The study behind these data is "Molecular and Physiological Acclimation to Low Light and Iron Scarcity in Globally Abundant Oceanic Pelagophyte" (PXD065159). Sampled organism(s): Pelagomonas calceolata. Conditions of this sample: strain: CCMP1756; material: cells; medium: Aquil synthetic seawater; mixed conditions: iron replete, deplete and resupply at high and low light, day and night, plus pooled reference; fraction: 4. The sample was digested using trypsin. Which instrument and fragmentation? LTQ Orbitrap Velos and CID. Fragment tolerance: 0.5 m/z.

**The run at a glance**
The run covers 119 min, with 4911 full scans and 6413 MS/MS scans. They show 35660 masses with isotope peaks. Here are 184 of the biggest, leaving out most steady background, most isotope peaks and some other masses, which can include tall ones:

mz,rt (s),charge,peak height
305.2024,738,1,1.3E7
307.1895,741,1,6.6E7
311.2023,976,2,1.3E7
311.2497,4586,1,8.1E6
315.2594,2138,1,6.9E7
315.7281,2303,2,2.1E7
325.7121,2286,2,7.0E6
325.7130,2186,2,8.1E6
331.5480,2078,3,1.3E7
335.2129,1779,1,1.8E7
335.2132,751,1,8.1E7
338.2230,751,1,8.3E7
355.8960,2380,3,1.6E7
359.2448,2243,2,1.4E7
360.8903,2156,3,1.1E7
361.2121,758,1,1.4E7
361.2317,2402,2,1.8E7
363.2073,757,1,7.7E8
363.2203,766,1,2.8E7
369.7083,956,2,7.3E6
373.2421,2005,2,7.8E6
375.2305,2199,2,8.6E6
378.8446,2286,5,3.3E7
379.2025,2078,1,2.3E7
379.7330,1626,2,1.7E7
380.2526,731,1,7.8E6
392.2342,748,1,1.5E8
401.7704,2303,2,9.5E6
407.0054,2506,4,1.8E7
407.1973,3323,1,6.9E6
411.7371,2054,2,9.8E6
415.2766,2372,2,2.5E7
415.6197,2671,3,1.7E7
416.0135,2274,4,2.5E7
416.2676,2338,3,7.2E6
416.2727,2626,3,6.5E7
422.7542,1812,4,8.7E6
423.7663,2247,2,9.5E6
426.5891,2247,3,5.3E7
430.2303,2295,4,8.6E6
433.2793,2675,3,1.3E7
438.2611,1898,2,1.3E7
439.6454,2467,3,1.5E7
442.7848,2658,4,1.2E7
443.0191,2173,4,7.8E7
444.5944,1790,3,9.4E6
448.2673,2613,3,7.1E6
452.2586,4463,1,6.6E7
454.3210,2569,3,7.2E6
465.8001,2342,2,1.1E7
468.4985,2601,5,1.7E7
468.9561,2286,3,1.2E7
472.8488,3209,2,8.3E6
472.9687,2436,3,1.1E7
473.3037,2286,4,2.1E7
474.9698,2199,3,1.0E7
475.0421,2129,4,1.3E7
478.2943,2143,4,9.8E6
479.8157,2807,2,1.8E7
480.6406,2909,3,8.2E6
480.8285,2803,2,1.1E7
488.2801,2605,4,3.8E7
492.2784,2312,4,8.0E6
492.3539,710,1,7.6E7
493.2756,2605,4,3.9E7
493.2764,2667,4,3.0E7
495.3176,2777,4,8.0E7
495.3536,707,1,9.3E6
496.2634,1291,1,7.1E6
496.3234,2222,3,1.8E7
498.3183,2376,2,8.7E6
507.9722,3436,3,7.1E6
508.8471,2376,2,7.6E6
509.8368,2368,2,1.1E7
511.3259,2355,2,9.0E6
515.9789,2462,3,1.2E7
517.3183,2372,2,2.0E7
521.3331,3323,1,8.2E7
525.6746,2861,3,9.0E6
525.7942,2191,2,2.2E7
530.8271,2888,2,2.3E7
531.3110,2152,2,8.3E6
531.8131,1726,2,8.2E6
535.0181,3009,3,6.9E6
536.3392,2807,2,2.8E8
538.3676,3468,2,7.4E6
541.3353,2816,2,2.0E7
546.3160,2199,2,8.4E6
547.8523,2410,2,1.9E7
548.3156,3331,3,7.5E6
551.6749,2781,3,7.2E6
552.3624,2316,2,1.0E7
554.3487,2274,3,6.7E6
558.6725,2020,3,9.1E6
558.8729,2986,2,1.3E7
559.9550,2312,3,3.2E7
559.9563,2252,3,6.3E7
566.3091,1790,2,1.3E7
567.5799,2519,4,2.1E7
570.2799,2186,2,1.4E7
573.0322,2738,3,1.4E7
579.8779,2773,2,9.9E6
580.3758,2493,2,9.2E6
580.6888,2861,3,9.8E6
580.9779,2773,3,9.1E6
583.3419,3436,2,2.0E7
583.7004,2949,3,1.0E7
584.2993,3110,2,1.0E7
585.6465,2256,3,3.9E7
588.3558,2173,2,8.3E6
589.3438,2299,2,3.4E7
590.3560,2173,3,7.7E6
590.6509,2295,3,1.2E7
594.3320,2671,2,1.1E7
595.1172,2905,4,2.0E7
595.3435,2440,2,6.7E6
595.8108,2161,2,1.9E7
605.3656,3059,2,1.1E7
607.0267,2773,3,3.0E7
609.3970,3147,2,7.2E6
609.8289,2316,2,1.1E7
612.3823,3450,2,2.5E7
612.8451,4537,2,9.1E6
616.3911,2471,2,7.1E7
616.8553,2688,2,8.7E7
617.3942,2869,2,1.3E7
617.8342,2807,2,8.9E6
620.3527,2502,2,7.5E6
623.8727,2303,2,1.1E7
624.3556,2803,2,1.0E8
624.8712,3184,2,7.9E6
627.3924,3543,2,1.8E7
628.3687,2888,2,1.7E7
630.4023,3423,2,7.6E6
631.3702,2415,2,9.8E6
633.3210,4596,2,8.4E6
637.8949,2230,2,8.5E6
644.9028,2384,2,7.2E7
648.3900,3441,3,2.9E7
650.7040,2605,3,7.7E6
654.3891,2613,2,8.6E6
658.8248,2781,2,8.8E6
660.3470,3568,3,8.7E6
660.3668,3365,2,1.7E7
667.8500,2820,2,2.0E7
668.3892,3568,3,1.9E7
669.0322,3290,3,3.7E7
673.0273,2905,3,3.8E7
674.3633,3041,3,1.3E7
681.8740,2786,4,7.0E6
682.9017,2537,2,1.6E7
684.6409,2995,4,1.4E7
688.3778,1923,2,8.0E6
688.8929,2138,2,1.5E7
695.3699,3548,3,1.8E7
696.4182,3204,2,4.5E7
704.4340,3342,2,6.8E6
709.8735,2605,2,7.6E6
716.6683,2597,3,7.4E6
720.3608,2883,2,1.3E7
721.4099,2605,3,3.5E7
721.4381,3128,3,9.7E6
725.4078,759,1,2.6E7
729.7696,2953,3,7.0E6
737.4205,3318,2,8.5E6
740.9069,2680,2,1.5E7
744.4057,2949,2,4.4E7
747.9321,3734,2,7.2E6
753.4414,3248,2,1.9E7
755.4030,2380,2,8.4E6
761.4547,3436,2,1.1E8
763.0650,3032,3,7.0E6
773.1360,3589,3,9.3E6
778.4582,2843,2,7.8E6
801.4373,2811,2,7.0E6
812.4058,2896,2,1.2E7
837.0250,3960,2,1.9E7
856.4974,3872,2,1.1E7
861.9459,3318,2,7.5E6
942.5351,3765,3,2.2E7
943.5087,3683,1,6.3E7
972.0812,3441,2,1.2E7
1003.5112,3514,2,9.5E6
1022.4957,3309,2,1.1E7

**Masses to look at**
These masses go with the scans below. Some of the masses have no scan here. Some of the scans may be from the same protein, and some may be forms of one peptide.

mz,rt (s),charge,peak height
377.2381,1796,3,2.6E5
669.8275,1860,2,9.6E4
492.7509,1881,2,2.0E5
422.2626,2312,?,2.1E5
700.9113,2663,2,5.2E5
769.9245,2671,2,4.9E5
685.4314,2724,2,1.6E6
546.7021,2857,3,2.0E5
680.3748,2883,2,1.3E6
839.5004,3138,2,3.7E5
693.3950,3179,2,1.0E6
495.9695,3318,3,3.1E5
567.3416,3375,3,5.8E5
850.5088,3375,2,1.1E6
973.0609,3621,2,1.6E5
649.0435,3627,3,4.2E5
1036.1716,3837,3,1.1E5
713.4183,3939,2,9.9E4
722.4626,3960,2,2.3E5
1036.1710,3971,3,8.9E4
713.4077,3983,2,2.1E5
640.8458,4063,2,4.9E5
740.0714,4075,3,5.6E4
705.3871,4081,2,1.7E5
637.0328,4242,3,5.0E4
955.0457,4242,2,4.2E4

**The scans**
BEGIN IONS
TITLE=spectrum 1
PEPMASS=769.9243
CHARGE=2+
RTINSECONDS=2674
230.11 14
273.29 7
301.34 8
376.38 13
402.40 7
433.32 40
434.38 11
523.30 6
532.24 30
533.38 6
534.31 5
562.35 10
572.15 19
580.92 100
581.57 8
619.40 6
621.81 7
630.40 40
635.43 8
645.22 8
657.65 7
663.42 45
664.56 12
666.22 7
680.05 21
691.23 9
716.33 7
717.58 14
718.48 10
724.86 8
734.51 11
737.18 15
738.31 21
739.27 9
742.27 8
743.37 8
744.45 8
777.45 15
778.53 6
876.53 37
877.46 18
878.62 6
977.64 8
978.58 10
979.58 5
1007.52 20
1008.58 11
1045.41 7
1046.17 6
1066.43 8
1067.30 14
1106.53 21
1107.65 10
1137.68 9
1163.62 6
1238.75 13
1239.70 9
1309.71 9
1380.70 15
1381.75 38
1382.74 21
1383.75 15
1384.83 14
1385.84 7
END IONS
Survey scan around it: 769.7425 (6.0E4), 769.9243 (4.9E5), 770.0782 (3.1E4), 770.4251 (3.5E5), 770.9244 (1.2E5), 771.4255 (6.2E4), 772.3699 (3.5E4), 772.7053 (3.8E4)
Top hit: [TMT6plex]-ATC[Carbamidomethyl]TVNMVGK[TMT6plex]
Match probability: 0.99
Protein: NAD-dependent epimerase/dehydratase domain-containing protein (PECAL_2P09190, A0A8J2SDM8)
Ion assignments: 663.42 is y4; 433.32 is y2; 876.53 is y6; 532.24 is y3; 1106.53 is b8; 1007.52 is b7; 877.46 is y6 M+1; 777.45 is y5; 1238.75 is y9; 376.38 is y1; 664.56 is y4 M+1; 1008.58 is b7 M+1; 434.38 is y2 M+1; 562.35 is b3; 1107.65 is b8 M+1; 1239.70 is y9 M+1; 1137.68 is y8; 301.34 is b1; 635.43 is a4; 977.64 is y7; 402.40 is b2; 273.29 is a1; 533.38 is y3 M+1; 1163.62 is b9; 778.53 is y5 M+1

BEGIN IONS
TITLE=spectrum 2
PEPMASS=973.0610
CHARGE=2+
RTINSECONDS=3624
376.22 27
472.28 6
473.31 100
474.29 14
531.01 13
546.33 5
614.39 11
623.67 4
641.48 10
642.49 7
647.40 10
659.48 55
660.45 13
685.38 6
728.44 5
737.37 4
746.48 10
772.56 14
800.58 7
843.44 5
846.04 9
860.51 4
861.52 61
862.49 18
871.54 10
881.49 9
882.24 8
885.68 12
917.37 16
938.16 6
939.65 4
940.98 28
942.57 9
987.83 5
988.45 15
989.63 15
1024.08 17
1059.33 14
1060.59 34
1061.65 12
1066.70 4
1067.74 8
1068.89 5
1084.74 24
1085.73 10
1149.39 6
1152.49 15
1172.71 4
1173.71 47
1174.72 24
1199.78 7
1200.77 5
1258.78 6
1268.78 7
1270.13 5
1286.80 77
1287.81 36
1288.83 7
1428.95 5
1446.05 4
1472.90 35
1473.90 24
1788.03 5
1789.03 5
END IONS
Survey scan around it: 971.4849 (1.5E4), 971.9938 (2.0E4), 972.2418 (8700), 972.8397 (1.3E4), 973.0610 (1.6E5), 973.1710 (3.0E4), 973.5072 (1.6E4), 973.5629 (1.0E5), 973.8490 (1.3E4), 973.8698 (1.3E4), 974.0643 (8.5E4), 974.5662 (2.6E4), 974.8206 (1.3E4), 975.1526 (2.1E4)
Top hit: [TMT6plex]-ATGSTVDQALIWPK[TMT6plex]
Match probability: 0.99
Protein: Carbamoyl phosphate synthase arginine-specific large chain (PECAL_2P09950, A0A8J2SHG6)
Ion assignments: 473.31 is y2; 1286.80 is b11; 861.52 is b7; 659.48 is y3; 1173.71 is b10; 1287.81 is b11 M+1; 1472.90 is b12; 1060.59 is b9; 376.22 is y1; 1174.72 is b10 M+1; 1084.74 is y7; 1473.90 is b12 M+1; 862.49 is b7 M+1; 989.63 is b8; 474.29 is y2 M+1; 772.56 is y4; 660.45 is y3 M+1; 885.68 is y5; 1061.65 is b9 M+1; 746.48 is b6; 647.40 is b5; 1085.73 is y7 M+1; 641.48 is y3-H2O; 1067.74 is y7-NH3; 1268.78 is b11-H2O; 1199.78 is y8; 1258.78 is a11; 546.33 is b4; 1068.89 is y7-NH3 M+1; 728.44 is b6-H2O; 843.44 is b7-H2O; 1200.77 is y8 M+1; 1066.70 is y7-H2O; 939.65 is y6-NH3

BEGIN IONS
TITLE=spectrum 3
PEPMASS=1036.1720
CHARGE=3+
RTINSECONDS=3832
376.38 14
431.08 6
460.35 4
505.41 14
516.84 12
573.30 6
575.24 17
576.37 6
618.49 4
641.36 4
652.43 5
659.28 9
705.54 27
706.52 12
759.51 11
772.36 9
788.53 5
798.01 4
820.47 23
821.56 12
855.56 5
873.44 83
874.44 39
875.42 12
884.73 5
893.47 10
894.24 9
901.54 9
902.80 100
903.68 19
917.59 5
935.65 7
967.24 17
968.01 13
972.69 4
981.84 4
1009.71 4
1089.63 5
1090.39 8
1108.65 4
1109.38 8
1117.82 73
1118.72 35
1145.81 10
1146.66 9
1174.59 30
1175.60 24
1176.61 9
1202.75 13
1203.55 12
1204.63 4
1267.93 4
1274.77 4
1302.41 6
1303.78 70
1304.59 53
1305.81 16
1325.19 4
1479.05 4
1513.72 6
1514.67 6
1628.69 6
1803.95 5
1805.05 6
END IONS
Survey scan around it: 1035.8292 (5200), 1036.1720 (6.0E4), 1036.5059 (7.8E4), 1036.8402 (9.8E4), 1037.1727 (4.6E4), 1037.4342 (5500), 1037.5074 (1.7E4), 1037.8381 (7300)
Top hit: [TMT6plex]-MVDPSNPGFEPIDGM[Oxidation]ELPDDSLEK[TMT6plex]
Match probability: 0.99
Protein: Carbamoyl phosphate synthase arginine-specific large chain (PECAL_2P09950, A0A8J2SHG6)
Ion assignments: 902.80 is y14 2+; 873.44 is b6; 1117.82 is y18 2+; 1303.78 is b10; 1304.59 is b10 M+1; 874.44 is b6 M+1; 1174.59 is b9 or y19 2+; 705.54 is y4; 820.47 is y5; 967.24 is y15 2+; 575.24 is b3; 376.38 is y1; 505.41 is y2; 516.84 is y7 2+; 821.56 is y5 M+1; 706.52 is y4 M+1; 759.51 is b5; 1145.81 is y8; 893.47 is y14-H2O 2+; 1146.66 is y8 M+1; 935.65 is y6; 573.30 is y8 2+; 1514.67 is b12 M+1; 1805.05 is y14 M+1; 1628.69 is b13; 1513.72 is b12; 576.37 is b3 M+1; 788.53 is y12-H2O 2+; 1803.95 is y14; 855.56 is b6-H2O; 1108.65 is y18-H2O 2+; 1009.71 is b8-H2O; 972.69 is b16-H2O 2+; 460.35 is b2; 618.49 is y3; 1479.05 is y11; 1274.77 is y9; 981.84 is b16 2+

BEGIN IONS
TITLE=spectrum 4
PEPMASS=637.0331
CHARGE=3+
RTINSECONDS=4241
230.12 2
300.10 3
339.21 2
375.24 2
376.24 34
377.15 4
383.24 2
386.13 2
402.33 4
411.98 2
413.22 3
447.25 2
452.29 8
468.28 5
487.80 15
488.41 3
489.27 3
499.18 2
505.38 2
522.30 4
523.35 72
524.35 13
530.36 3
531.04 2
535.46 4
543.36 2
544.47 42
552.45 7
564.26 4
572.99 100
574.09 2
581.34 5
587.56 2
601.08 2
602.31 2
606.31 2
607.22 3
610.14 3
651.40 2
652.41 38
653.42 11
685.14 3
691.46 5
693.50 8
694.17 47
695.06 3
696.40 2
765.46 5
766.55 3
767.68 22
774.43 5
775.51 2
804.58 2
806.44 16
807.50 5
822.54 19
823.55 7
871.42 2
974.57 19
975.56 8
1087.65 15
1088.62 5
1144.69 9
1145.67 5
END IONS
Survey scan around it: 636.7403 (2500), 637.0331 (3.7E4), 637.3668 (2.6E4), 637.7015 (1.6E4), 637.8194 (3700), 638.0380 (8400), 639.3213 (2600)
Top hit: [TMT6plex]-NSFLDPAIGLEFK[TMT6plex]
Match probability: 0.99
Protein: Uncharacterized protein (PECAL_1P15280, A0A8J2SCH4)
Ion assignments: 572.99 is b9 2+; 523.35 is y2; 694.17 is b11 2+; 544.47 is b8 2+; 652.41 is y3; 376.24 is y1; 767.68 is b12 2+; 974.57 is b7; 822.54 is y5; 806.44 is b5; 1087.65 is b8; 487.80 is b7 2+; 524.35 is y2 M+1; 653.42 is y3 M+1; 1144.69 is b9; 452.29 is b6 2+; 975.56 is b7 M+1; 552.45 is y8 2+; 823.55 is y5 M+1; 1088.62 is b8 M+1; 807.50 is b5 M+1; 774.43 is y12-H2O 2+; 691.46 is b4; 765.46 is y4; 468.28 is y6 2+; 1145.67 is b9 M+1; 535.46 is b8-H2O 2+; 377.15 is y1 M+1; 413.22 is b2-H2O; 766.55 is y4 M+1; 610.14 is y9 2+; 383.24 is y4 2+; 543.36 is y8-H2O 2+; 411.98 is y5 2+; 804.58 is y5-H2O

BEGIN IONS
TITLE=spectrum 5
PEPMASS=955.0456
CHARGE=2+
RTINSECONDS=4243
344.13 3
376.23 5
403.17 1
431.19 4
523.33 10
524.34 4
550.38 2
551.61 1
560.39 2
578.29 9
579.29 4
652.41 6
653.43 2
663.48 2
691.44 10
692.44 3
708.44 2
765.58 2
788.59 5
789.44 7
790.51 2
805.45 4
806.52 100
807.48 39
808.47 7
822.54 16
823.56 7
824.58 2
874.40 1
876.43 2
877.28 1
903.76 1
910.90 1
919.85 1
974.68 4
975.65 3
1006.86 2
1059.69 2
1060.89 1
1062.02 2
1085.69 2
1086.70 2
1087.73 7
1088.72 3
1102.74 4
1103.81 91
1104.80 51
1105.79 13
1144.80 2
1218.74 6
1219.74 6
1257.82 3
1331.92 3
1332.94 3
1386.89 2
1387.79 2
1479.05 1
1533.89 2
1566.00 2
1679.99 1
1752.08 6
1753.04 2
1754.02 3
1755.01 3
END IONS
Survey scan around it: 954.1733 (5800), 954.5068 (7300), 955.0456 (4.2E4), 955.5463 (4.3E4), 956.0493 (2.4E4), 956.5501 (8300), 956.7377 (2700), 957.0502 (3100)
The same neutral mass as scan 4, in a different charge state and at about the same time. The peaks in common include that scan's b7, b8, b9, y1, y2, y3, y4 and y5.
Top hit: [TMT6plex]-NSFLDPAIGLEFK[TMT6plex]
Match probability: 0.99
Protein: Uncharacterized protein (PECAL_1P15280, A0A8J2SCH4)
Ion assignments: 806.52 is b5; 1103.81 is y8; 1104.80 is y8 M+1; 807.48 is b5 M+1; 822.54 is y5; 523.33 is y2; 691.44 is b4; 578.29 is b3; 823.56 is y5 M+1; 1087.73 is b8; 789.44 is b5-NH3; 652.41 is y3; 1218.74 is y9; 376.23 is y1; 788.59 is b5-H2O; 431.19 is b2; 579.29 is b3 M+1; 524.34 is y2 M+1; 974.68 is b7; 805.45 is y5-NH3; 1088.72 is b8 M+1; 344.13 is b1; 975.65 is b7 M+1; 1331.92 is y10; 1257.82 is b10; 692.44 is b4 M+1; 560.39 is b3-H2O; 1086.70 is y8-NH3; 1085.69 is y8-H2O; 1386.89 is b11; 1144.80 is b9; 653.43 is y3 M+1; 765.58 is y4; 790.51 is b5-NH3 M+1; 1533.89 is b12; 1387.79 is b11 M+1

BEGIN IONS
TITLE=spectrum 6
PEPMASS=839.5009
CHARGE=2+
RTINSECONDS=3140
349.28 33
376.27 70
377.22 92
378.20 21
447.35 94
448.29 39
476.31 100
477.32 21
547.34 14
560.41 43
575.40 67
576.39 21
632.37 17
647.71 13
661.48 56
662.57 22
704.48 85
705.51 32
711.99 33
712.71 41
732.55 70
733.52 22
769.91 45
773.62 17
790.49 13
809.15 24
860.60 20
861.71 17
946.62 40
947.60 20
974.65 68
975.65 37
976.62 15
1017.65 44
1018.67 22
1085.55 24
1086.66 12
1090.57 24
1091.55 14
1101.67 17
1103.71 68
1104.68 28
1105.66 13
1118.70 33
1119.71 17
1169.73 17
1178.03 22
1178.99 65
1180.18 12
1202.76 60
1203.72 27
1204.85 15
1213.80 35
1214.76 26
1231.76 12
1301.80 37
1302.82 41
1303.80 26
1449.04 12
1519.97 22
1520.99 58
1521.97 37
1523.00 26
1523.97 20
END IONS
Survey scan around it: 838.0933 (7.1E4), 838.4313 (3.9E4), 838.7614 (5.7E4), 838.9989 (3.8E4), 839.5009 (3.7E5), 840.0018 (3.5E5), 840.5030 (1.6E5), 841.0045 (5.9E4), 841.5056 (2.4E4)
Top hit: [TMT6plex]-FVVENQATIAK[TMT6plex]
Match probability: 0.99
Protein: Aldehyde dehydrogenase domain-containing protein (PCAL00307_LOCUS11704, A0A7S3ZWV8)
Ion assignments: 476.31 is b2; 447.35 is y2; 377.22 is b1; 704.48 is b4; 376.27 is y1; 732.55 is y5; 1103.71 is y8; 974.65 is y7; 575.40 is b3; 1202.76 is y9; 661.48 is y4; 1017.65 is b7; 560.41 is y3; 1302.82 is b10; 946.62 is b6; 1301.80 is y10; 975.65 is y7 M+1; 1118.70 is b8; 349.28 is a1; 705.51 is b4 M+1; 1104.68 is y8 M+1; 1203.72 is y9 M+1; 1303.80 is b10 M+1; 733.52 is y5 M+1; 662.57 is y4 M+1; 1018.67 is b7 M+1; 576.39 is b3 M+1; 477.32 is b2 M+1; 378.20 is b1 M+1; 947.60 is b6 M+1; 860.60 is y6; 1101.67 is b8-NH3; 1119.71 is b8 M+1; 547.34 is a3; 790.49 is a5; 1231.76 is b9

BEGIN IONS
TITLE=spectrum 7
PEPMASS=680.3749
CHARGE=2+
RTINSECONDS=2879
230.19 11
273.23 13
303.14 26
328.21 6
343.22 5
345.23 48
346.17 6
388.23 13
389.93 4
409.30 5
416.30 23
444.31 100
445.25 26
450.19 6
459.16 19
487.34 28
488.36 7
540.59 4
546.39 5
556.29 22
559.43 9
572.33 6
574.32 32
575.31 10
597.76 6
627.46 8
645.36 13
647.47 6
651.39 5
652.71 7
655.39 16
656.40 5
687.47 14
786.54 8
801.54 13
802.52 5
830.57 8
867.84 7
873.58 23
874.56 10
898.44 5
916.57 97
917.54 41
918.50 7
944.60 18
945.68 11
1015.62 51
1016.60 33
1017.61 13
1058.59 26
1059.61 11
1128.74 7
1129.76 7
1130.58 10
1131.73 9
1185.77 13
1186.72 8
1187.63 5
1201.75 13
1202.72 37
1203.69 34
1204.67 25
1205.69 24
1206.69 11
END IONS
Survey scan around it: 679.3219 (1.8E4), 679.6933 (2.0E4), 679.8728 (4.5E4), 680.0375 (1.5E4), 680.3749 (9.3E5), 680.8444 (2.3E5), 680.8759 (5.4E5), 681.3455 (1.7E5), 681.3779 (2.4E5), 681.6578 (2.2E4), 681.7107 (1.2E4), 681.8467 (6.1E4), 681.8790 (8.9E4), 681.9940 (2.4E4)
Top hit: [TMT6plex]-DAASVQDVIGR
Match probability: 0.99
Protein: NAD-dependent epimerase/dehydratase domain-containing protein (PECAL_2P09190, A0A8J2SDM8)
Ion assignments: 444.31 is y4; 916.57 is b7; 1015.62 is y10; 345.23 is b1 or y3; 917.54 is b7 M+1; 1016.60 is y10 M+1; 574.32 is b4; 487.34 is b3; 445.25 is y4 M+1; 416.30 is b2; 873.58 is y8; 556.29 is b4-H2O; 944.60 is y9; 655.39 is b5-H2O; 687.47 is y6; 801.54 is b6; 388.23 is a2; 1185.77 is b10; 945.68 is y9 M+1; 575.31 is b4 M+1; 874.56 is y8 M+1; 559.43 is y5; 786.54 is y7; 1186.72 is b10 M+1; 488.36 is b3 M+1; 1128.74 is b9; 328.21 is y3-NH3; 656.40 is b5-H2O M+1; 802.52 is b6 M+1; 546.39 is a4; 898.44 is b7-H2O

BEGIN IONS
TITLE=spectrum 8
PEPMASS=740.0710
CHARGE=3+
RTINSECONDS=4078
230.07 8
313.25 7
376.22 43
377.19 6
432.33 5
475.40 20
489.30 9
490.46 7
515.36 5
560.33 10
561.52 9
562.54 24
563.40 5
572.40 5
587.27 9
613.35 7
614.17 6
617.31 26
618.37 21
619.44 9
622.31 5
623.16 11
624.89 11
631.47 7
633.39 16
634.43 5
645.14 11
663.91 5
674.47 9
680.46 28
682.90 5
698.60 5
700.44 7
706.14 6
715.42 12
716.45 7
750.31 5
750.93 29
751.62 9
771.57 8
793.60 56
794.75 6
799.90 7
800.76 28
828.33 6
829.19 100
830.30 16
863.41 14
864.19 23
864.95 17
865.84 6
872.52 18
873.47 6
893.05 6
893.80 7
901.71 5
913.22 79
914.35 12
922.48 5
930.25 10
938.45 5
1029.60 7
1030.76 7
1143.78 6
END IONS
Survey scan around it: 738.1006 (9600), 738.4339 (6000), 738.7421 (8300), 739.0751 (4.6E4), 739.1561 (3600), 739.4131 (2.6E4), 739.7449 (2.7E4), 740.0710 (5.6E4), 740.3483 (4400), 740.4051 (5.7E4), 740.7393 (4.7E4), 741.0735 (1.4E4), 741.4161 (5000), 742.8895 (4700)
Top hit: [TMT6plex]-AAADAAASDEADALLASVK[TMT6plex]
Match probability: 0.98
Protein: Uncharacterized protein (PECAL_4P15120, A0A8J2SNH3)
Ion assignments: 829.19 is b16 2+; 913.22 is b18-H2O 2+; 793.60 is b15 2+; 376.22 is y1; 750.93 is y13-H2O 2+; 680.46 is b13 2+; 562.54 is y3; 475.40 is y2; 872.52 is b17 2+; 633.39 is y4; 863.41 is b17-H2O 2+; 715.42 is y12-H2O 2+; 623.16 is y10 2+; 645.14 is b12 2+; 587.27 is b11 2+; 771.57 is b7; 700.44 is b6; 377.19 is y1 M+1; 563.40 is y3 M+1; 634.43 is y4 M+1

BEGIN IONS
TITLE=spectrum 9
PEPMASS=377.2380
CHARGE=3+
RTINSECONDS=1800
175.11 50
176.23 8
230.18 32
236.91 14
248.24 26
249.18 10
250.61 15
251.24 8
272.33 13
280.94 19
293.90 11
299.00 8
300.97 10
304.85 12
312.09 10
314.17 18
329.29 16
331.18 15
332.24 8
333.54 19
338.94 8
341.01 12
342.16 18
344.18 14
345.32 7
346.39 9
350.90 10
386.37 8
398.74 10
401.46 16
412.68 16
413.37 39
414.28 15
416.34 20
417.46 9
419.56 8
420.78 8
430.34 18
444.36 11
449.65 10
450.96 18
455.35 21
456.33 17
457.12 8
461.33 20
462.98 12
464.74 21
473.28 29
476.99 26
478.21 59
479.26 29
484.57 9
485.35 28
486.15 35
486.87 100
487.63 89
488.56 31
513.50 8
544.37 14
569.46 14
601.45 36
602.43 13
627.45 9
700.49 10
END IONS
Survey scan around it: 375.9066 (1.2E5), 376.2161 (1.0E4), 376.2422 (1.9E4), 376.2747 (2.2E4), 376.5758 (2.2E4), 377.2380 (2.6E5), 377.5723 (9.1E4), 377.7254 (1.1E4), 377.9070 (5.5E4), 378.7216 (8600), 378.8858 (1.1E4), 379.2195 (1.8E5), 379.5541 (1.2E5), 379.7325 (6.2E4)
Top hit: [TMT6plex]-VGSAGVVRR
Match probability: 0.99
Protein: Small ribosomal subunit protein uS7 domain-containing protein (PECAL_2P24180, A0A8J2SCV5)
Ion assignments: 478.21 is b8 2+; 175.11 is y1; 601.45 is b5; 473.28 is b3; 455.35 is b3-H2O; 430.34 is y3; 329.29 is b1 or y6 2+; 401.46 is y8 2+; 331.18 is y2; 544.37 is b4; 602.43 is b5 M+1; 293.90 is y5 2+; 700.49 is b6; 350.90 is b6 2+; 386.37 is b2

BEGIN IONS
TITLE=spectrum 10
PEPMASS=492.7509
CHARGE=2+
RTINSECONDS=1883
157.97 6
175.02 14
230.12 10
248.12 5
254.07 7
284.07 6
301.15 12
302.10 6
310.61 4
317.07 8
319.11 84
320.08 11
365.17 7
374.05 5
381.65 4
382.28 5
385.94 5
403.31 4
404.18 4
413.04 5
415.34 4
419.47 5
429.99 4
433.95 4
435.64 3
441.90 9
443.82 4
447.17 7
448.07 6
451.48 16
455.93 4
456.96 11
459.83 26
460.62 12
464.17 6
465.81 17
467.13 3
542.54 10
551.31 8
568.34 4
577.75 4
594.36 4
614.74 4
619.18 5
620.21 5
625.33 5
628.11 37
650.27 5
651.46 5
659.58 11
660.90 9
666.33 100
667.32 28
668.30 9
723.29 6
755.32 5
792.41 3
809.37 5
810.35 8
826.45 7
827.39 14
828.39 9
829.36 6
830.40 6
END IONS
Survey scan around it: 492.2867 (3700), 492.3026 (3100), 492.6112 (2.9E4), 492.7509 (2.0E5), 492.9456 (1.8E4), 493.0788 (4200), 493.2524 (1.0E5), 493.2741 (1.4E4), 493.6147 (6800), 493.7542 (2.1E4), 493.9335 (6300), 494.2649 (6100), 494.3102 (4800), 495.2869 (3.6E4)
Top hit: [TMT6plex]-SFSDGSR
Match probability: 0.98
Protein: Uncharacterized protein (PECAL_1P15280, A0A8J2SCH4)
Ion assignments: 666.33 is b4; 319.11 is y3; 667.32 is b4 M+1; 175.02 is y1; 301.15 is y3-H2O; 668.30 is y6; 810.35 is b6; 551.31 is b3; 723.29 is b5; 464.17 is b2; 650.27 is y6-H2O; 792.41 is b6-H2O

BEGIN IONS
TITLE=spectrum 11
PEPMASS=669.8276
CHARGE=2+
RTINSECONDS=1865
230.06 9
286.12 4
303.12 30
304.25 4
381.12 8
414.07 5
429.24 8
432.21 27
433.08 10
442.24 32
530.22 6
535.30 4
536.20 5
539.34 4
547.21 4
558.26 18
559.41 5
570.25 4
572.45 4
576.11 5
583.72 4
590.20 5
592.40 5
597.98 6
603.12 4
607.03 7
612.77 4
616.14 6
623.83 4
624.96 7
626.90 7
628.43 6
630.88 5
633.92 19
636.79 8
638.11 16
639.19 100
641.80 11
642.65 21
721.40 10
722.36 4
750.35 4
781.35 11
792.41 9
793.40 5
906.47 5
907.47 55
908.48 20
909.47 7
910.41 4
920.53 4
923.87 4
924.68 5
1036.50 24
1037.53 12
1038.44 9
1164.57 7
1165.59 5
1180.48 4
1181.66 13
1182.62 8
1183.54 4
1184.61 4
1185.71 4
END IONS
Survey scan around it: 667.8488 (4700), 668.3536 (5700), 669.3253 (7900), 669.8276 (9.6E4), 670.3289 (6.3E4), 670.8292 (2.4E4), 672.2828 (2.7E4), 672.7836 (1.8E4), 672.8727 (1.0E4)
Top hit: [TMT6plex]-AQEYADEQR
Match probability: 0.99
Protein: Uncharacterized protein (PCAL00307_LOCUS21666, A0A7S4A7E8)
Ion assignments: 907.47 is b6; 303.12 is y2; 432.21 is y3; 1036.50 is b7; 908.48 is b6 M+1; 558.26 is b3; 1037.53 is b7 M+1; 781.35 is y6; 433.08 is y3 M+1; 721.40 is b4; 792.41 is b5; 1038.44 is y8; 429.24 is b2; 1164.57 is b8; 559.41 is b3 M+1; 793.40 is b5 M+1; 1165.59 is b8 M+1; 286.12 is y2-NH3; 547.21 is y4; 722.36 is b4 M+1

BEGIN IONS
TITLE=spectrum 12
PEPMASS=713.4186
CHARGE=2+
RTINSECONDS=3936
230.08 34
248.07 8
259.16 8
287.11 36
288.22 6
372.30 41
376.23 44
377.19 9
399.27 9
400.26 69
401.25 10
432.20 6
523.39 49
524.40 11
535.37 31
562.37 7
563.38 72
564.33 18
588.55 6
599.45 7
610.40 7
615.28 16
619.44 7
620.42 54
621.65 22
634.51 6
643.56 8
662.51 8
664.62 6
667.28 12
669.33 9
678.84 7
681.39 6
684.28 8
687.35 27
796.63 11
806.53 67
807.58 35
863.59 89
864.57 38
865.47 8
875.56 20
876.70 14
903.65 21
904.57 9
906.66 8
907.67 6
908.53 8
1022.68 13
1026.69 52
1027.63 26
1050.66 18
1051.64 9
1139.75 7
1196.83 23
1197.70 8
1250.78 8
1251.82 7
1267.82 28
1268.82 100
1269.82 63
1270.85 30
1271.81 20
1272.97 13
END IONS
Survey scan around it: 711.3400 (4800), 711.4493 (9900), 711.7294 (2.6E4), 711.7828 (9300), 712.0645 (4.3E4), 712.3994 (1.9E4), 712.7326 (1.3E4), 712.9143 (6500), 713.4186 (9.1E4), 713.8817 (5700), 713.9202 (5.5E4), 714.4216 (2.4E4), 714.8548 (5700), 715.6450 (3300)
Top hit: [TMT6plex]-GLYGPWFK[TMT6plex]
Match probability: 0.99
Protein: FBA domain-containing protein (PCAL00307_LOCUS17527, A0A7S4EBE9)
Ion assignments: 863.59 is y5; 563.38 is b3; 400.26 is b2; 806.53 is y4; 620.42 is b4; 1026.69 is y6; 523.39 is y2; 376.23 is y1; 372.30 is a2; 864.57 is y5 M+1; 287.11 is b1; 807.58 is y4 M+1; 535.37 is a3; 1027.63 is y6 M+1; 903.65 is b6; 875.56 is a6; 1050.66 is b7; 564.33 is b3 M+1; 1022.68 is a7; 524.40 is y2 M+1; 401.25 is b2 M+1; 904.57 is b6 M+1; 1051.64 is b7 M+1; 377.19 is y1 M+1; 259.16 is a1; 1139.75 is y7; 432.20 is y5 2+

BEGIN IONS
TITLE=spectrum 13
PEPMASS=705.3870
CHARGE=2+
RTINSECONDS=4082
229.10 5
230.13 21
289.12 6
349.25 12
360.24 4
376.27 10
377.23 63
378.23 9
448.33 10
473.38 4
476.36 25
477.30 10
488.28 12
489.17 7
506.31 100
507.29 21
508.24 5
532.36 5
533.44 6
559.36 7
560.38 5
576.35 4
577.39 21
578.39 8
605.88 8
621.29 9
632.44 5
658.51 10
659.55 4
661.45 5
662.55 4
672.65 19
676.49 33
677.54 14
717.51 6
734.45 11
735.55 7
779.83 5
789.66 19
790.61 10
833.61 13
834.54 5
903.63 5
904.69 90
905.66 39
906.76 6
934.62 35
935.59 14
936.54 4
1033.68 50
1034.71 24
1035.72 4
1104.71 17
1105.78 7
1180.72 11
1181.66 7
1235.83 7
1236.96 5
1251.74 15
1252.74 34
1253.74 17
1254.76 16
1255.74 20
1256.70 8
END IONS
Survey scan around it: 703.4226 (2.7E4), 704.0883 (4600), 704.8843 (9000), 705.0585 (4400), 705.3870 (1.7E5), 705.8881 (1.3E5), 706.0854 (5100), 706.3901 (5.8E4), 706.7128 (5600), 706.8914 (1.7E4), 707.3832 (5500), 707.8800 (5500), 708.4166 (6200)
Top hit: [TMT6plex]-FVTVLDEAMR
Match probability: 0.99
Protein: Uncharacterized protein (PCAL00307_LOCUS16454, A0A7S4A1S8)
Ion assignments: 506.31 is y4; 904.69 is b6; 377.23 is y3 or b1; 1033.68 is y9 or b7; 905.66 is b6 M+1; 934.62 is y8; 676.49 is b4; 476.36 is b2; 507.29 is y4 M+1; 577.39 is b3; 789.66 is b5; 1104.71 is b8; 935.59 is y8 M+1; 677.54 is b4 M+1; 833.61 is y7; 488.28 is y4-H2O; 349.25 is a1; 734.45 is y6; 448.33 is a2; 658.51 is b4-H2O; 790.61 is b5 M+1; 477.30 is b2 M+1; 621.29 is y5; 578.39 is b3 M+1; 559.36 is b3-H2O; 1105.78 is b8 M+1; 1235.83 is b9; 289.12 is y2-NH3; 717.51 is y6-NH3; 1236.96 is b9 M+1; 834.54 is y7 M+1; 659.55 is b4-H2O M+1; 360.24 is y3-NH3

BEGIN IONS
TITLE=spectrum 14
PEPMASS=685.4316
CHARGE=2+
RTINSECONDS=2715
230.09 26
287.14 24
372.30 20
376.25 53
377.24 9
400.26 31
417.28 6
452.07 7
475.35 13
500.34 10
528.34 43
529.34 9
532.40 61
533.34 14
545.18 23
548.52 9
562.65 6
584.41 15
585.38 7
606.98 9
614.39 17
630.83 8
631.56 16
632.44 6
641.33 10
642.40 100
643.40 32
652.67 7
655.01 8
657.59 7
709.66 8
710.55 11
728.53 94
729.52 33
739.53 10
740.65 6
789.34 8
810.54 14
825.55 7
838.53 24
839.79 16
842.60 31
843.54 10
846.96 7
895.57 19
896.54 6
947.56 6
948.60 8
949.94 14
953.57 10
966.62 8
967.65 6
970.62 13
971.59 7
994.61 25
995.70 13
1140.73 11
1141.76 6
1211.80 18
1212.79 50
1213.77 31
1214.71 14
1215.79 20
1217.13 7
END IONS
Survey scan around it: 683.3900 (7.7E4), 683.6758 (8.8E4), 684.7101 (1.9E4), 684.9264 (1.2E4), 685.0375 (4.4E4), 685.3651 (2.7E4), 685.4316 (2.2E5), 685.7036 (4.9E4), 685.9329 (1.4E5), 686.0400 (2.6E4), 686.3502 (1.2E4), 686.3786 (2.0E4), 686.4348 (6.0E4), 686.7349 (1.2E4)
Top hit: [TMT6plex]-GIQNPVGVK[TMT6plex]
Match probability: 0.99
Protein: Phospho-2-dehydro-3-deoxyheptonate aldolase (PCAL00307_LOCUS15689, A0A7S4A0X9)
Ion assignments: 642.40 is b4; 728.53 is y5; 532.40 is y3; 376.25 is y1; 528.34 is b3; 729.52 is y5 M+1; 643.40 is b4 M+1; 400.26 is b2; 842.60 is y6; 994.61 is b8; 838.53 is b6; 287.14 is b1; 372.30 is a2; 895.57 is b7; 614.39 is y4-NH3 or a4; 631.56 is y4; 533.34 is y3 M+1; 810.54 is a6; 995.70 is b8 M+1; 970.62 is y7; 475.35 is y2; 710.55 is y5-H2O; 500.34 is a3; 739.53 is b5; 953.57 is y7-NH3; 843.54 is y6 M+1; 529.34 is b3 M+1; 377.24 is y1 M+1; 966.62 is a8; 971.59 is y7 M+1; 825.55 is y6-NH3; 896.54 is b7 M+1; 632.44 is y4 M+1; 740.65 is b5 M+1

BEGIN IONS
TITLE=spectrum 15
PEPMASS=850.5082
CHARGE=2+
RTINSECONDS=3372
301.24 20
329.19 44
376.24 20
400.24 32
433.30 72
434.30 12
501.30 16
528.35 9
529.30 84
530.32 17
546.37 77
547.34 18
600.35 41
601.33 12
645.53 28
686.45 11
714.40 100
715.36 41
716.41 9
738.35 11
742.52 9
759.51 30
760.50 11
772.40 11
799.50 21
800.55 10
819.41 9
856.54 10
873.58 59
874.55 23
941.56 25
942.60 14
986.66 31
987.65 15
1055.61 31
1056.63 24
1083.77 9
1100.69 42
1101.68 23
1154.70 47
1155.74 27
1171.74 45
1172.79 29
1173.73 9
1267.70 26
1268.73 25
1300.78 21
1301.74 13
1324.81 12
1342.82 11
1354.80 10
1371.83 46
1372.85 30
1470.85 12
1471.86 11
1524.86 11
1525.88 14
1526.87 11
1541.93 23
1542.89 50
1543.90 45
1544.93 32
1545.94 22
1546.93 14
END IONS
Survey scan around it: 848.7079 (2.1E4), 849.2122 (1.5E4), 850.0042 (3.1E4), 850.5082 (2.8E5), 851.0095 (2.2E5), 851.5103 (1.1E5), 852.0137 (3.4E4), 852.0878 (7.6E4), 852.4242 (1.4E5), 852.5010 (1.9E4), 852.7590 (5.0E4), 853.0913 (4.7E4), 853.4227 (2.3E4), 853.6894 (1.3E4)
Top hit: [TMT6plex]-VAEANINNVLGK[TMT6plex]
Match probability: 0.99
Protein: PspA/IM30 family protein (PECAL_2P07960, A0A8J2SJN9)
Ion assignments: 714.40 is b5; 529.30 is b3; 546.37 is y3; 433.30 is y2; 873.58 is y6; 1154.70 is b9; 1371.83 is y11; 1171.74 is y9; 329.19 is b1; 1100.69 is y8; 600.35 is b4; 715.36 is b5 M+1; 400.24 is b2; 986.66 is y7; 1055.61 is b8; 759.51 is y5; 1372.85 is y11 M+1; 1172.79 is y9 M+1; 645.53 is y4; 1155.74 is b9 M+1; 1267.70 is b10; 941.56 is b7; 1268.73 is b10 M+1; 1056.63 is b8 M+1; 874.55 is y6 M+1; 1101.68 is y8 M+1; 799.50 is a6; 1300.78 is y10; 301.24 is a1; 376.24 is y1; 547.34 is y3 M+1; 530.32 is b3 M+1; 501.30 is a3; 987.65 is y7 M+1; 942.60 is b7 M+1; 1301.74 is y10 M+1; 434.30 is y2 M+1; 601.33 is b4 M+1; 1324.81 is b11; 686.45 is a5 or y11 2+; 760.50 is y5 M+1; 856.54 is y6-NH3; 1354.80 is y11-NH3; 742.52 is y5-NH3; 528.35 is y3-H2O

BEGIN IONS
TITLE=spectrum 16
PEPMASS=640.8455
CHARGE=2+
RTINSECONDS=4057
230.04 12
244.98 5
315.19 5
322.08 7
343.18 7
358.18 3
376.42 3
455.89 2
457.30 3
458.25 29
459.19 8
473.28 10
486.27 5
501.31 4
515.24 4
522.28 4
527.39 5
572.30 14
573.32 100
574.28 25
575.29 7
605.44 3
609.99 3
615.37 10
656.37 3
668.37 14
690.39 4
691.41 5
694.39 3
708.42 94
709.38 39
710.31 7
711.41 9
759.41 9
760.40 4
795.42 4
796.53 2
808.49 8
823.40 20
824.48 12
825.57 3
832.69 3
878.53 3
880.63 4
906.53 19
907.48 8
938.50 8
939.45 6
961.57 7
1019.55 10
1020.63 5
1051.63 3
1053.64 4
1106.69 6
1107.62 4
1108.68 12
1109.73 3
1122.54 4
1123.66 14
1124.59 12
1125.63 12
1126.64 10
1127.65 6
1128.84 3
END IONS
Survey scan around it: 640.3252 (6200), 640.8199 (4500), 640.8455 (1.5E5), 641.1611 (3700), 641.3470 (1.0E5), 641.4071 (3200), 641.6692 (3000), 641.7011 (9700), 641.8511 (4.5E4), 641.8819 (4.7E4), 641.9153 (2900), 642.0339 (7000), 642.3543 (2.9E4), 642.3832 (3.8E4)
Top hit: [TMT6plex]-IDDWFLSR
Match probability: 0.99
Protein: Carbamoyl phosphate synthase arginine-specific large chain (PECAL_2P09950, A0A8J2SHG6)
Ion assignments: 573.32 is b3; 708.42 is y5; 709.38 is y5 M+1; 458.25 is b2; 574.28 is b3 M+1; 823.40 is y6; 906.53 is b5; 824.48 is y6 M+1; 1019.55 is b6; 759.41 is b4; 907.48 is b5 M+1; 459.19 is b2 M+1; 938.50 is y7; 343.18 is b1; 1106.69 is b7; 939.45 is y7 M+1; 1020.63 is b6 M+1; 315.19 is a1; 691.41 is y5-NH3; 690.39 is y5-H2O; 760.40 is b4 M+1; 1107.62 is b7 M+1; 522.28 is y4; 358.18 is y3-NH3

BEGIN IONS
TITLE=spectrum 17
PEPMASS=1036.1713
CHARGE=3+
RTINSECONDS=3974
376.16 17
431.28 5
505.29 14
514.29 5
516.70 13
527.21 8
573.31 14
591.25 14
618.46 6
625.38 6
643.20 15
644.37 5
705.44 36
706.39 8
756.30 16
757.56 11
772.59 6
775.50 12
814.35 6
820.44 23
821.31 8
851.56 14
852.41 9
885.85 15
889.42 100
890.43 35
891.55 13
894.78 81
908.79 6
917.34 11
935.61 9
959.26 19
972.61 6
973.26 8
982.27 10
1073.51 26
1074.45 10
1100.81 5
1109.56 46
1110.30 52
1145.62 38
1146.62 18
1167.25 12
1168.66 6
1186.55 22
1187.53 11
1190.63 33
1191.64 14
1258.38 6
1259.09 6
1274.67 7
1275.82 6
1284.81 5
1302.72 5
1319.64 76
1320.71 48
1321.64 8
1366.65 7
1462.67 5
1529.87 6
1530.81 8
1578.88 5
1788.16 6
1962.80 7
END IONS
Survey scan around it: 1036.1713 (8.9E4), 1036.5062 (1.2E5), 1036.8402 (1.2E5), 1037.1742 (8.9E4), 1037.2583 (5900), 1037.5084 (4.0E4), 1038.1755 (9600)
The same precursor as scan 3, but 2 min later. A modification may sit on another residue here, which would move the fragments between the two sites. Recurring here: scan 3's y2, y3, y4, y5, y6, y7 2+, y8 and y9.
Top hit: [TMT6plex]-M[Oxidation]VDPSNPGFEPIDGMELPDDSLEK[TMT6plex]
Match probability: 0.99
Protein: Carbamoyl phosphate synthase arginine-specific large chain (PECAL_2P09950, A0A8J2SHG6)
Ion assignments: 889.42 is b6; 894.78 is y14 2+; 1319.64 is b10; 1320.71 is b10 M+1; 1109.56 is y18 2+; 1145.62 is y8; 705.44 is y4; 890.43 is b6 M+1; 1190.63 is b9; 820.44 is y5; 959.26 is y15 2+; 1146.62 is y8 M+1; 376.16 is y1; 756.30 is b12-H2O 2+; 885.85 is y14-NH3 2+ or y14-H2O 2+; 505.29 is y2; 851.56 is b14 2+; 1191.64 is b9 M+1; 573.31 is b3-H2O or y8 2+; 591.25 is b3; 516.70 is y7 2+; 775.50 is b5; 917.34 is b15 2+ or y6-H2O; 935.61 is y6; 706.39 is y4 M+1; 821.31 is y5 M+1; 1274.67 is y9; 618.46 is y3; 1259.09 is y21 2+; 972.61 is b16-H2O 2+; 1275.82 is y9 M+1; 1529.87 is b12; 1302.72 is b10-NH3; 1462.67 is y11

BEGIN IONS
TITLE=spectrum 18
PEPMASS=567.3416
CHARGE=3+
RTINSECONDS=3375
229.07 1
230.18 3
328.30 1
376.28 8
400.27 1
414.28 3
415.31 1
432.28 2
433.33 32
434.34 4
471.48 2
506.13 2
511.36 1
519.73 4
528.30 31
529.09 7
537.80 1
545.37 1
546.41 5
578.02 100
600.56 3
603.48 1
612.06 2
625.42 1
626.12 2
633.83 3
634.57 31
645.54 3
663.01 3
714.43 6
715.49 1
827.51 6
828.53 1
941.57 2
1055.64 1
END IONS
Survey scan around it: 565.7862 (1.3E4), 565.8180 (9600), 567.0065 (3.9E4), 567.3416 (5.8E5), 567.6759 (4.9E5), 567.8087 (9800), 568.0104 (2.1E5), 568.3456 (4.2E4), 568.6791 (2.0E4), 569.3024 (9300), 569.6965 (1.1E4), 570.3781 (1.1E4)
Same neutral mass as scan 15, in a different charge state and at about the same time. Shared peaks include scan 15's b4, b5, b7, b8, y1, y2, y3 and y4.
Top hit: [TMT6plex]-VAEANINNVLGK[TMT6plex]
Match probability: 0.99
Protein: PspA/IM30 family protein (PECAL_2P07960, A0A8J2SJN9)
Ion assignments: 578.02 is b9 2+; 433.33 is y2; 528.30 is b8 2+; 634.57 is b10 2+; 376.28 is y1; 714.43 is b5; 827.51 is b6; 546.41 is y3; 434.34 is y2 M+1; 414.28 is b6 2+; 663.01 is b11 2+; 645.54 is y4; 600.56 is b4; 941.57 is b7; 828.53 is b6 M+1; 1055.64 is b8; 715.49 is b5 M+1; 400.27 is b2

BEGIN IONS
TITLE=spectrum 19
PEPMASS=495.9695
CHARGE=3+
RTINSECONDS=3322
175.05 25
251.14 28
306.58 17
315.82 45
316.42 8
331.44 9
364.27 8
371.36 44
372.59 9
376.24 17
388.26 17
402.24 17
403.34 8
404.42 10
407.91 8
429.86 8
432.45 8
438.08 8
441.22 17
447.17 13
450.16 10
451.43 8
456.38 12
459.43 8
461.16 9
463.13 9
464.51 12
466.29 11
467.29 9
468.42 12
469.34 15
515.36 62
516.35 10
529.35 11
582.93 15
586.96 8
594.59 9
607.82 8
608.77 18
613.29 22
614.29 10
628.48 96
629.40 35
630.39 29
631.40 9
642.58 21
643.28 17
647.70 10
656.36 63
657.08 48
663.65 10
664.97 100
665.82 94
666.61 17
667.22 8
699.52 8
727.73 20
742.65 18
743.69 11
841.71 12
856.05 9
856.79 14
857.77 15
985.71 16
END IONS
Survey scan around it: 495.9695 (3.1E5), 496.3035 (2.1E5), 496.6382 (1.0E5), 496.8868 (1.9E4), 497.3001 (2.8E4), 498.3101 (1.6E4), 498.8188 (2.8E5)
Top hit: [TMT6plex]-TALLVEELGRR
Match probability: 0.99
Protein: Uncharacterized protein (PCAL00307_LOCUS12370, A0A7S4E8W5)
Ion assignments: 628.48 is b4; 656.36 is b10 2+; 515.36 is b3; 315.82 is y5 2+; 629.40 is b4 M+1; 251.14 is y4 2+; 175.05 is y1; 402.24 is b2; 388.26 is y3; 516.35 is b3 M+1; 429.86 is y7 2+; 364.27 is b5 2+

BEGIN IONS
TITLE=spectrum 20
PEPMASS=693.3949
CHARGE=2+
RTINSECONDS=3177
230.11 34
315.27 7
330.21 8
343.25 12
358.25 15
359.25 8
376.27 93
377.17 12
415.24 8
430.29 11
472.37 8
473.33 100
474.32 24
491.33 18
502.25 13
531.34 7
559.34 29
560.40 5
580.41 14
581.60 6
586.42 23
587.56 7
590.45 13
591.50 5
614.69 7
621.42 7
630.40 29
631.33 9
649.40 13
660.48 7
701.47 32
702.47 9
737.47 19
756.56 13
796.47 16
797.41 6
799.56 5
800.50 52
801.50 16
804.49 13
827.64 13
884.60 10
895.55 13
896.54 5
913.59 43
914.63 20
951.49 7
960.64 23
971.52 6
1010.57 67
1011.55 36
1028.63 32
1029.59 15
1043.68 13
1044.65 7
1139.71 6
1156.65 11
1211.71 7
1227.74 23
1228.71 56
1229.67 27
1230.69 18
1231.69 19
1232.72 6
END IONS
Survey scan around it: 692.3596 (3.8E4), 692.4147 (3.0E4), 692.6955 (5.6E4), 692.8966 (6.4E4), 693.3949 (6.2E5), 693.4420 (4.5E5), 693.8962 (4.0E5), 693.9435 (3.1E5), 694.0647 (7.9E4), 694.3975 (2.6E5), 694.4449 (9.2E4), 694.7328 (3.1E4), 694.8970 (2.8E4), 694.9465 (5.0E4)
Top hit: [TMT6plex]-QGSFFVDK[TMT6plex]
Match probability: 0.99
Protein: Uncharacterized protein (PECAL_3P09440, A0A8J2SNZ6)
Ion assignments: 473.33 is y2-H2O; 376.27 is y1; 1010.57 is b7; 1011.55 is b7 M+1; 1028.63 is y7; 737.47 is y4; 491.33 is y2; 796.47 is b5; 358.25 is b1; 1029.59 is y7 M+1; 895.55 is b6; 502.25 is b3; 590.45 is y3; 649.40 is b4; 377.17 is y1 M+1; 884.60 is y5; 330.21 is a1; 415.24 is b2; 621.42 is a4; 971.52 is y6; 797.41 is b5 M+1; 896.54 is b6 M+1; 591.50 is y3 M+1

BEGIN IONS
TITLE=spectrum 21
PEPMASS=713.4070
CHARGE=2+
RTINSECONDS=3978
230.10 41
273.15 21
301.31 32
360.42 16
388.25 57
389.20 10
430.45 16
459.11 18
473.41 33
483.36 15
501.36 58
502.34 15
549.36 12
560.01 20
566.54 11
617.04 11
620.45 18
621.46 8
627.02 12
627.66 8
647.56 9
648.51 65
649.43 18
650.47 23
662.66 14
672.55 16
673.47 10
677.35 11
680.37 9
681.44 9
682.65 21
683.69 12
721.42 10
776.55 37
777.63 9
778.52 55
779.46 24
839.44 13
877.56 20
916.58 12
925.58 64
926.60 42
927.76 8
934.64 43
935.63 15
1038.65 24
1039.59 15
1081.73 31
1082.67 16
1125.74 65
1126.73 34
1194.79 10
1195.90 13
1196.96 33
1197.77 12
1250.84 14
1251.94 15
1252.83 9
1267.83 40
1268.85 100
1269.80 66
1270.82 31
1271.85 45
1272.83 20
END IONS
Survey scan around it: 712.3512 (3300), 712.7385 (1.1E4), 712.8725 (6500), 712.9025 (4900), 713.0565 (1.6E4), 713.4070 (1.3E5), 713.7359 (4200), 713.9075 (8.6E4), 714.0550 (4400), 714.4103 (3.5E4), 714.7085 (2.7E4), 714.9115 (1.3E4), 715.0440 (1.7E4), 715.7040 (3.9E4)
Top hit: [TMT6plex]-ASLFGATGFLGR
Match probability: 0.99
Protein: NAD-dependent epimerase/dehydratase domain-containing protein (PECAL_2P09190, A0A8J2SDM8)
Ion assignments: 1125.74 is y11; 648.51 is b4; 925.58 is y9; 501.36 is b3; 388.25 is b2; 778.52 is y8; 934.64 is b8; 926.60 is y9 M+1; 776.55 is b6; 1126.73 is y11 M+1; 473.41 is a3; 301.31 is b1; 1081.73 is b9; 779.46 is y8 M+1; 1038.65 is y10; 650.47 is y6; 877.56 is b7; 649.43 is b4 M+1; 620.45 is a4; 1082.67 is b9 M+1; 360.42 is a2; 935.63 is b8 M+1; 502.34 is b3 M+1; 483.36 is b3-H2O; 1039.59 is y10 M+1; 549.36 is y5; 916.58 is b8-H2O; 389.20 is b2 M+1; 721.42 is y7; 1194.79 is b10; 777.63 is b6 M+1

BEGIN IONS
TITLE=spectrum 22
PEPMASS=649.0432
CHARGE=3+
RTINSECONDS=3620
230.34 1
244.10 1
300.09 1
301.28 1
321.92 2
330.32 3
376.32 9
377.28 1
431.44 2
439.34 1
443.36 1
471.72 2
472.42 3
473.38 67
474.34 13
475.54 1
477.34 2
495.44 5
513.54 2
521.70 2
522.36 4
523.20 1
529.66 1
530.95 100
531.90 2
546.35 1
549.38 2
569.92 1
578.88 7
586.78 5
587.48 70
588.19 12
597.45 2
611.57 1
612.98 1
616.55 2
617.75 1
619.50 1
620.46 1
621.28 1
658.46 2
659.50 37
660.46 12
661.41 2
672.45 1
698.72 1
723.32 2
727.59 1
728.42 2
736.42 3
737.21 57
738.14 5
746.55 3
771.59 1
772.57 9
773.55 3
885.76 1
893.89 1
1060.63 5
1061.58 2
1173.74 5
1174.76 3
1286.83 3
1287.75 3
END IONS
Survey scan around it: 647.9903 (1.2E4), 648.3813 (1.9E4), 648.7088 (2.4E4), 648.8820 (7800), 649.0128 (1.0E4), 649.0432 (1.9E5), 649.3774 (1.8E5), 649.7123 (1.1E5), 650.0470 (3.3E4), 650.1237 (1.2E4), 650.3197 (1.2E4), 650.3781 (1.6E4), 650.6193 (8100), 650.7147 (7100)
Same neutral mass as scan 2, in a different charge state and at about the same time. Shared peaks include that scan's b6, b9, b10, b11, y1, y2, y3 and y4.
Top hit: [TMT6plex]-ATGSTVDQALIWPK[TMT6plex]
Match probability: 0.99
Protein: Carbamoyl phosphate synthase arginine-specific large chain (PECAL_2P09950, A0A8J2SHG6)
Ion assignments: 530.95 is b9 2+; 587.48 is b10 2+; 473.38 is y2; 737.21 is b12 2+; 659.50 is y3; 474.34 is y2 M+1; 660.46 is y3 M+1; 772.57 is y4; 376.32 is y1; 1173.74 is b10; 495.44 is b8 2+; 1060.63 is b9; 1286.83 is b11; 773.55 is y4 M+1; 330.32 is y3 2+; 1174.76 is b10 M+1; 1287.75 is b11 M+1; 746.55 is b6; 1061.58 is b9 M+1; 377.28 is y1 M+1

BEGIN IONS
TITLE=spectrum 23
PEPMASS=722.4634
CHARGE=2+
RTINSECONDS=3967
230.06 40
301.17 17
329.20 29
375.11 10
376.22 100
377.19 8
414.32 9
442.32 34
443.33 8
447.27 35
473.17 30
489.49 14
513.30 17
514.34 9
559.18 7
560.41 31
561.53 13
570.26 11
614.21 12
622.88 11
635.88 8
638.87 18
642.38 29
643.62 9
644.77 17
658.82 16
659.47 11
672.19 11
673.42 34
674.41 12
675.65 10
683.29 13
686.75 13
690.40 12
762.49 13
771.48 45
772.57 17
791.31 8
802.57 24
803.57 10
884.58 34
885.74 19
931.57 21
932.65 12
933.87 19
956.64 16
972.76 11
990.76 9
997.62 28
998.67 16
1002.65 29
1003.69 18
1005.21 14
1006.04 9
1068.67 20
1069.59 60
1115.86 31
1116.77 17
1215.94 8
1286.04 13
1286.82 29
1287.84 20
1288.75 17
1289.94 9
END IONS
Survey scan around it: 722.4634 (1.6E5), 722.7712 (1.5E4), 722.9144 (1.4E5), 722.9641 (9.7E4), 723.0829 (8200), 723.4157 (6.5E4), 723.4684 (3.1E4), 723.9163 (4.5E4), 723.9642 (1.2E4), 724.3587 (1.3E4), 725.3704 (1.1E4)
Top hit: [TMT6plex]-VLAEELLAK[TMT6plex]
Match probability: 0.99
Protein: EF-hand domain-containing protein (PECAL_4P06910, A0A8J2SSI3)
Ion assignments: 376.22 is y1; 771.48 is b5; 447.27 is y2; 442.32 is b2; 673.42 is y4; 884.58 is b6; 1115.86 is y8; 560.41 is y3; 1002.65 is y7; 329.20 is b1; 642.38 is b4; 997.62 is b7; 802.57 is y5; 931.57 is y6; 1068.67 is b8; 885.74 is b6 M+1; 1003.69 is y7 M+1; 301.17 is a1; 513.30 is b3; 772.57 is b5 M+1; 1116.77 is y8 M+1; 998.67 is b7 M+1; 561.53 is y3 M+1; 932.65 is y6 M+1; 674.41 is y4 M+1; 803.57 is y5 M+1; 414.32 is a2; 377.19 is y1 M+1; 443.33 is b2 M+1

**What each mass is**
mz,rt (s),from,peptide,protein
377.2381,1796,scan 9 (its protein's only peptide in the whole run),[TMT6plex]-VGSAGVVRR,Small ribosomal subunit protein uS7 domain-containing protein (A0A8J2SCV5) (rests on one peptide)
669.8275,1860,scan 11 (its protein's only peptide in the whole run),[TMT6plex]-AQEYADEQR,Uncharacterized protein (A0A7S4A7E8) (rests on one peptide)
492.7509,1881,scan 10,[TMT6plex]-SFSDGSR,Uncharacterized protein (A0A8J2SCH4)
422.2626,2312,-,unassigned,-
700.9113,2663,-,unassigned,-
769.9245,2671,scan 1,[TMT6plex]-ATC[Carbamidomethyl]TVNMVGK[TMT6plex],NAD-dependent epimerase/dehydratase domain-containing protein (A0A8J2SDM8)
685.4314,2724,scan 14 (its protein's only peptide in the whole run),[TMT6plex]-GIQNPVGVK[TMT6plex],Phospho-2-dehydro-3-deoxyheptonate aldolase (A0A7S4A0X9) (rests on one peptide)
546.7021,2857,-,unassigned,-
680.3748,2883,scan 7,[TMT6plex]-DAASVQDVIGR,NAD-dependent epimerase/dehydratase domain-containing protein (A0A8J2SDM8)
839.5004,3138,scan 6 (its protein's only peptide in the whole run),[TMT6plex]-FVVENQATIAK[TMT6plex],Aldehyde dehydrogenase domain-containing protein (A0A7S3ZWV8) (rests on one peptide)
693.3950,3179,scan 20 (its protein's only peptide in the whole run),[TMT6plex]-QGSFFVDK[TMT6plex],Uncharacterized protein (A0A8J2SNZ6) (rests on one peptide)
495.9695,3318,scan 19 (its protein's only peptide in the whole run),[TMT6plex]-TALLVEELGRR,Uncharacterized protein (A0A7S4E8W5) (rests on one peptide)
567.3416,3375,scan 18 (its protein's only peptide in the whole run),[TMT6plex]-VAEANINNVLGK[TMT6plex],PspA/IM30 family protein (A0A8J2SJN9) (rests on one peptide)
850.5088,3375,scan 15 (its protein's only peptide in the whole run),[TMT6plex]-VAEANINNVLGK[TMT6plex],PspA/IM30 family protein (A0A8J2SJN9) (rests on one peptide)
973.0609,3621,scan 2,[TMT6plex]-ATGSTVDQALIWPK[TMT6plex],Carbamoyl phosphate synthase arginine-specific large chain (A0A8J2SHG6)
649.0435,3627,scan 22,[TMT6plex]-ATGSTVDQALIWPK[TMT6plex],Carbamoyl phosphate synthase arginine-specific large chain (A0A8J2SHG6)
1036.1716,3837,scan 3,[TMT6plex]-MVDPSNPGFEPIDGM[Oxidation]ELPDDSLEK[TMT6plex],Carbamoyl phosphate synthase arginine-specific large chain (A0A8J2SHG6)
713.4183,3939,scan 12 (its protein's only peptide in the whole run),[TMT6plex]-GLYGPWFK[TMT6plex],FBA domain-containing protein (A0A7S4EBE9) (rests on one peptide)
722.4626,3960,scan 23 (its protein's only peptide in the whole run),[TMT6plex]-VLAEELLAK[TMT6plex],EF-hand domain-containing protein (A0A8J2SSI3) (rests on one peptide)
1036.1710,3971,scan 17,[TMT6plex]-M[Oxidation]VDPSNPGFEPIDGMELPDDSLEK[TMT6plex],Carbamoyl phosphate synthase arginine-specific large chain (A0A8J2SHG6)
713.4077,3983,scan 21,[TMT6plex]-ASLFGATGFLGR,NAD-dependent epimerase/dehydratase domain-containing protein (A0A8J2SDM8)
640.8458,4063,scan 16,[TMT6plex]-IDDWFLSR,Carbamoyl phosphate synthase arginine-specific large chain (A0A8J2SHG6)
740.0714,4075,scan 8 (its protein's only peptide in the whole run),[TMT6plex]-AAADAAASDEADALLASVK[TMT6plex],Uncharacterized protein (A0A8J2SNH3) (rests on one peptide)
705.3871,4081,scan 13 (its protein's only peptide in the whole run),[TMT6plex]-FVTVLDEAMR,Uncharacterized protein (A0A7S4A1S8) (rests on one peptide)
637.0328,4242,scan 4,[TMT6plex]-NSFLDPAIGLEFK[TMT6plex],Uncharacterized protein (A0A8J2SCH4)
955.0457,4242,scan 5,[TMT6plex]-NSFLDPAIGLEFK[TMT6plex],Uncharacterized protein (A0A8J2SCH4)

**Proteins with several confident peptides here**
- Scans 1, 7 and 21: 3 peptides of NAD-dependent epimerase/dehydratase domain-containing protein (PECAL_2P09190, A0A8J2SDM8). These scans cover residues 53-64 and 109-129 of its 385 residues.
- Scans 2, 3, 16, 17 and 22: 3 peptides of Carbamoyl phosphate synthase arginine-specific large chain (PECAL_2P09950, A0A8J2SHG6). These scans cover residues 440-453, 868-891 and 925-932 of its 1601 residues.
- Scans 4, 5 and 10: 2 peptides of Uncharacterized protein (PECAL_1P15280, A0A8J2SCH4). These scans cover residues 24-30 and 120-132 of its 203 residues.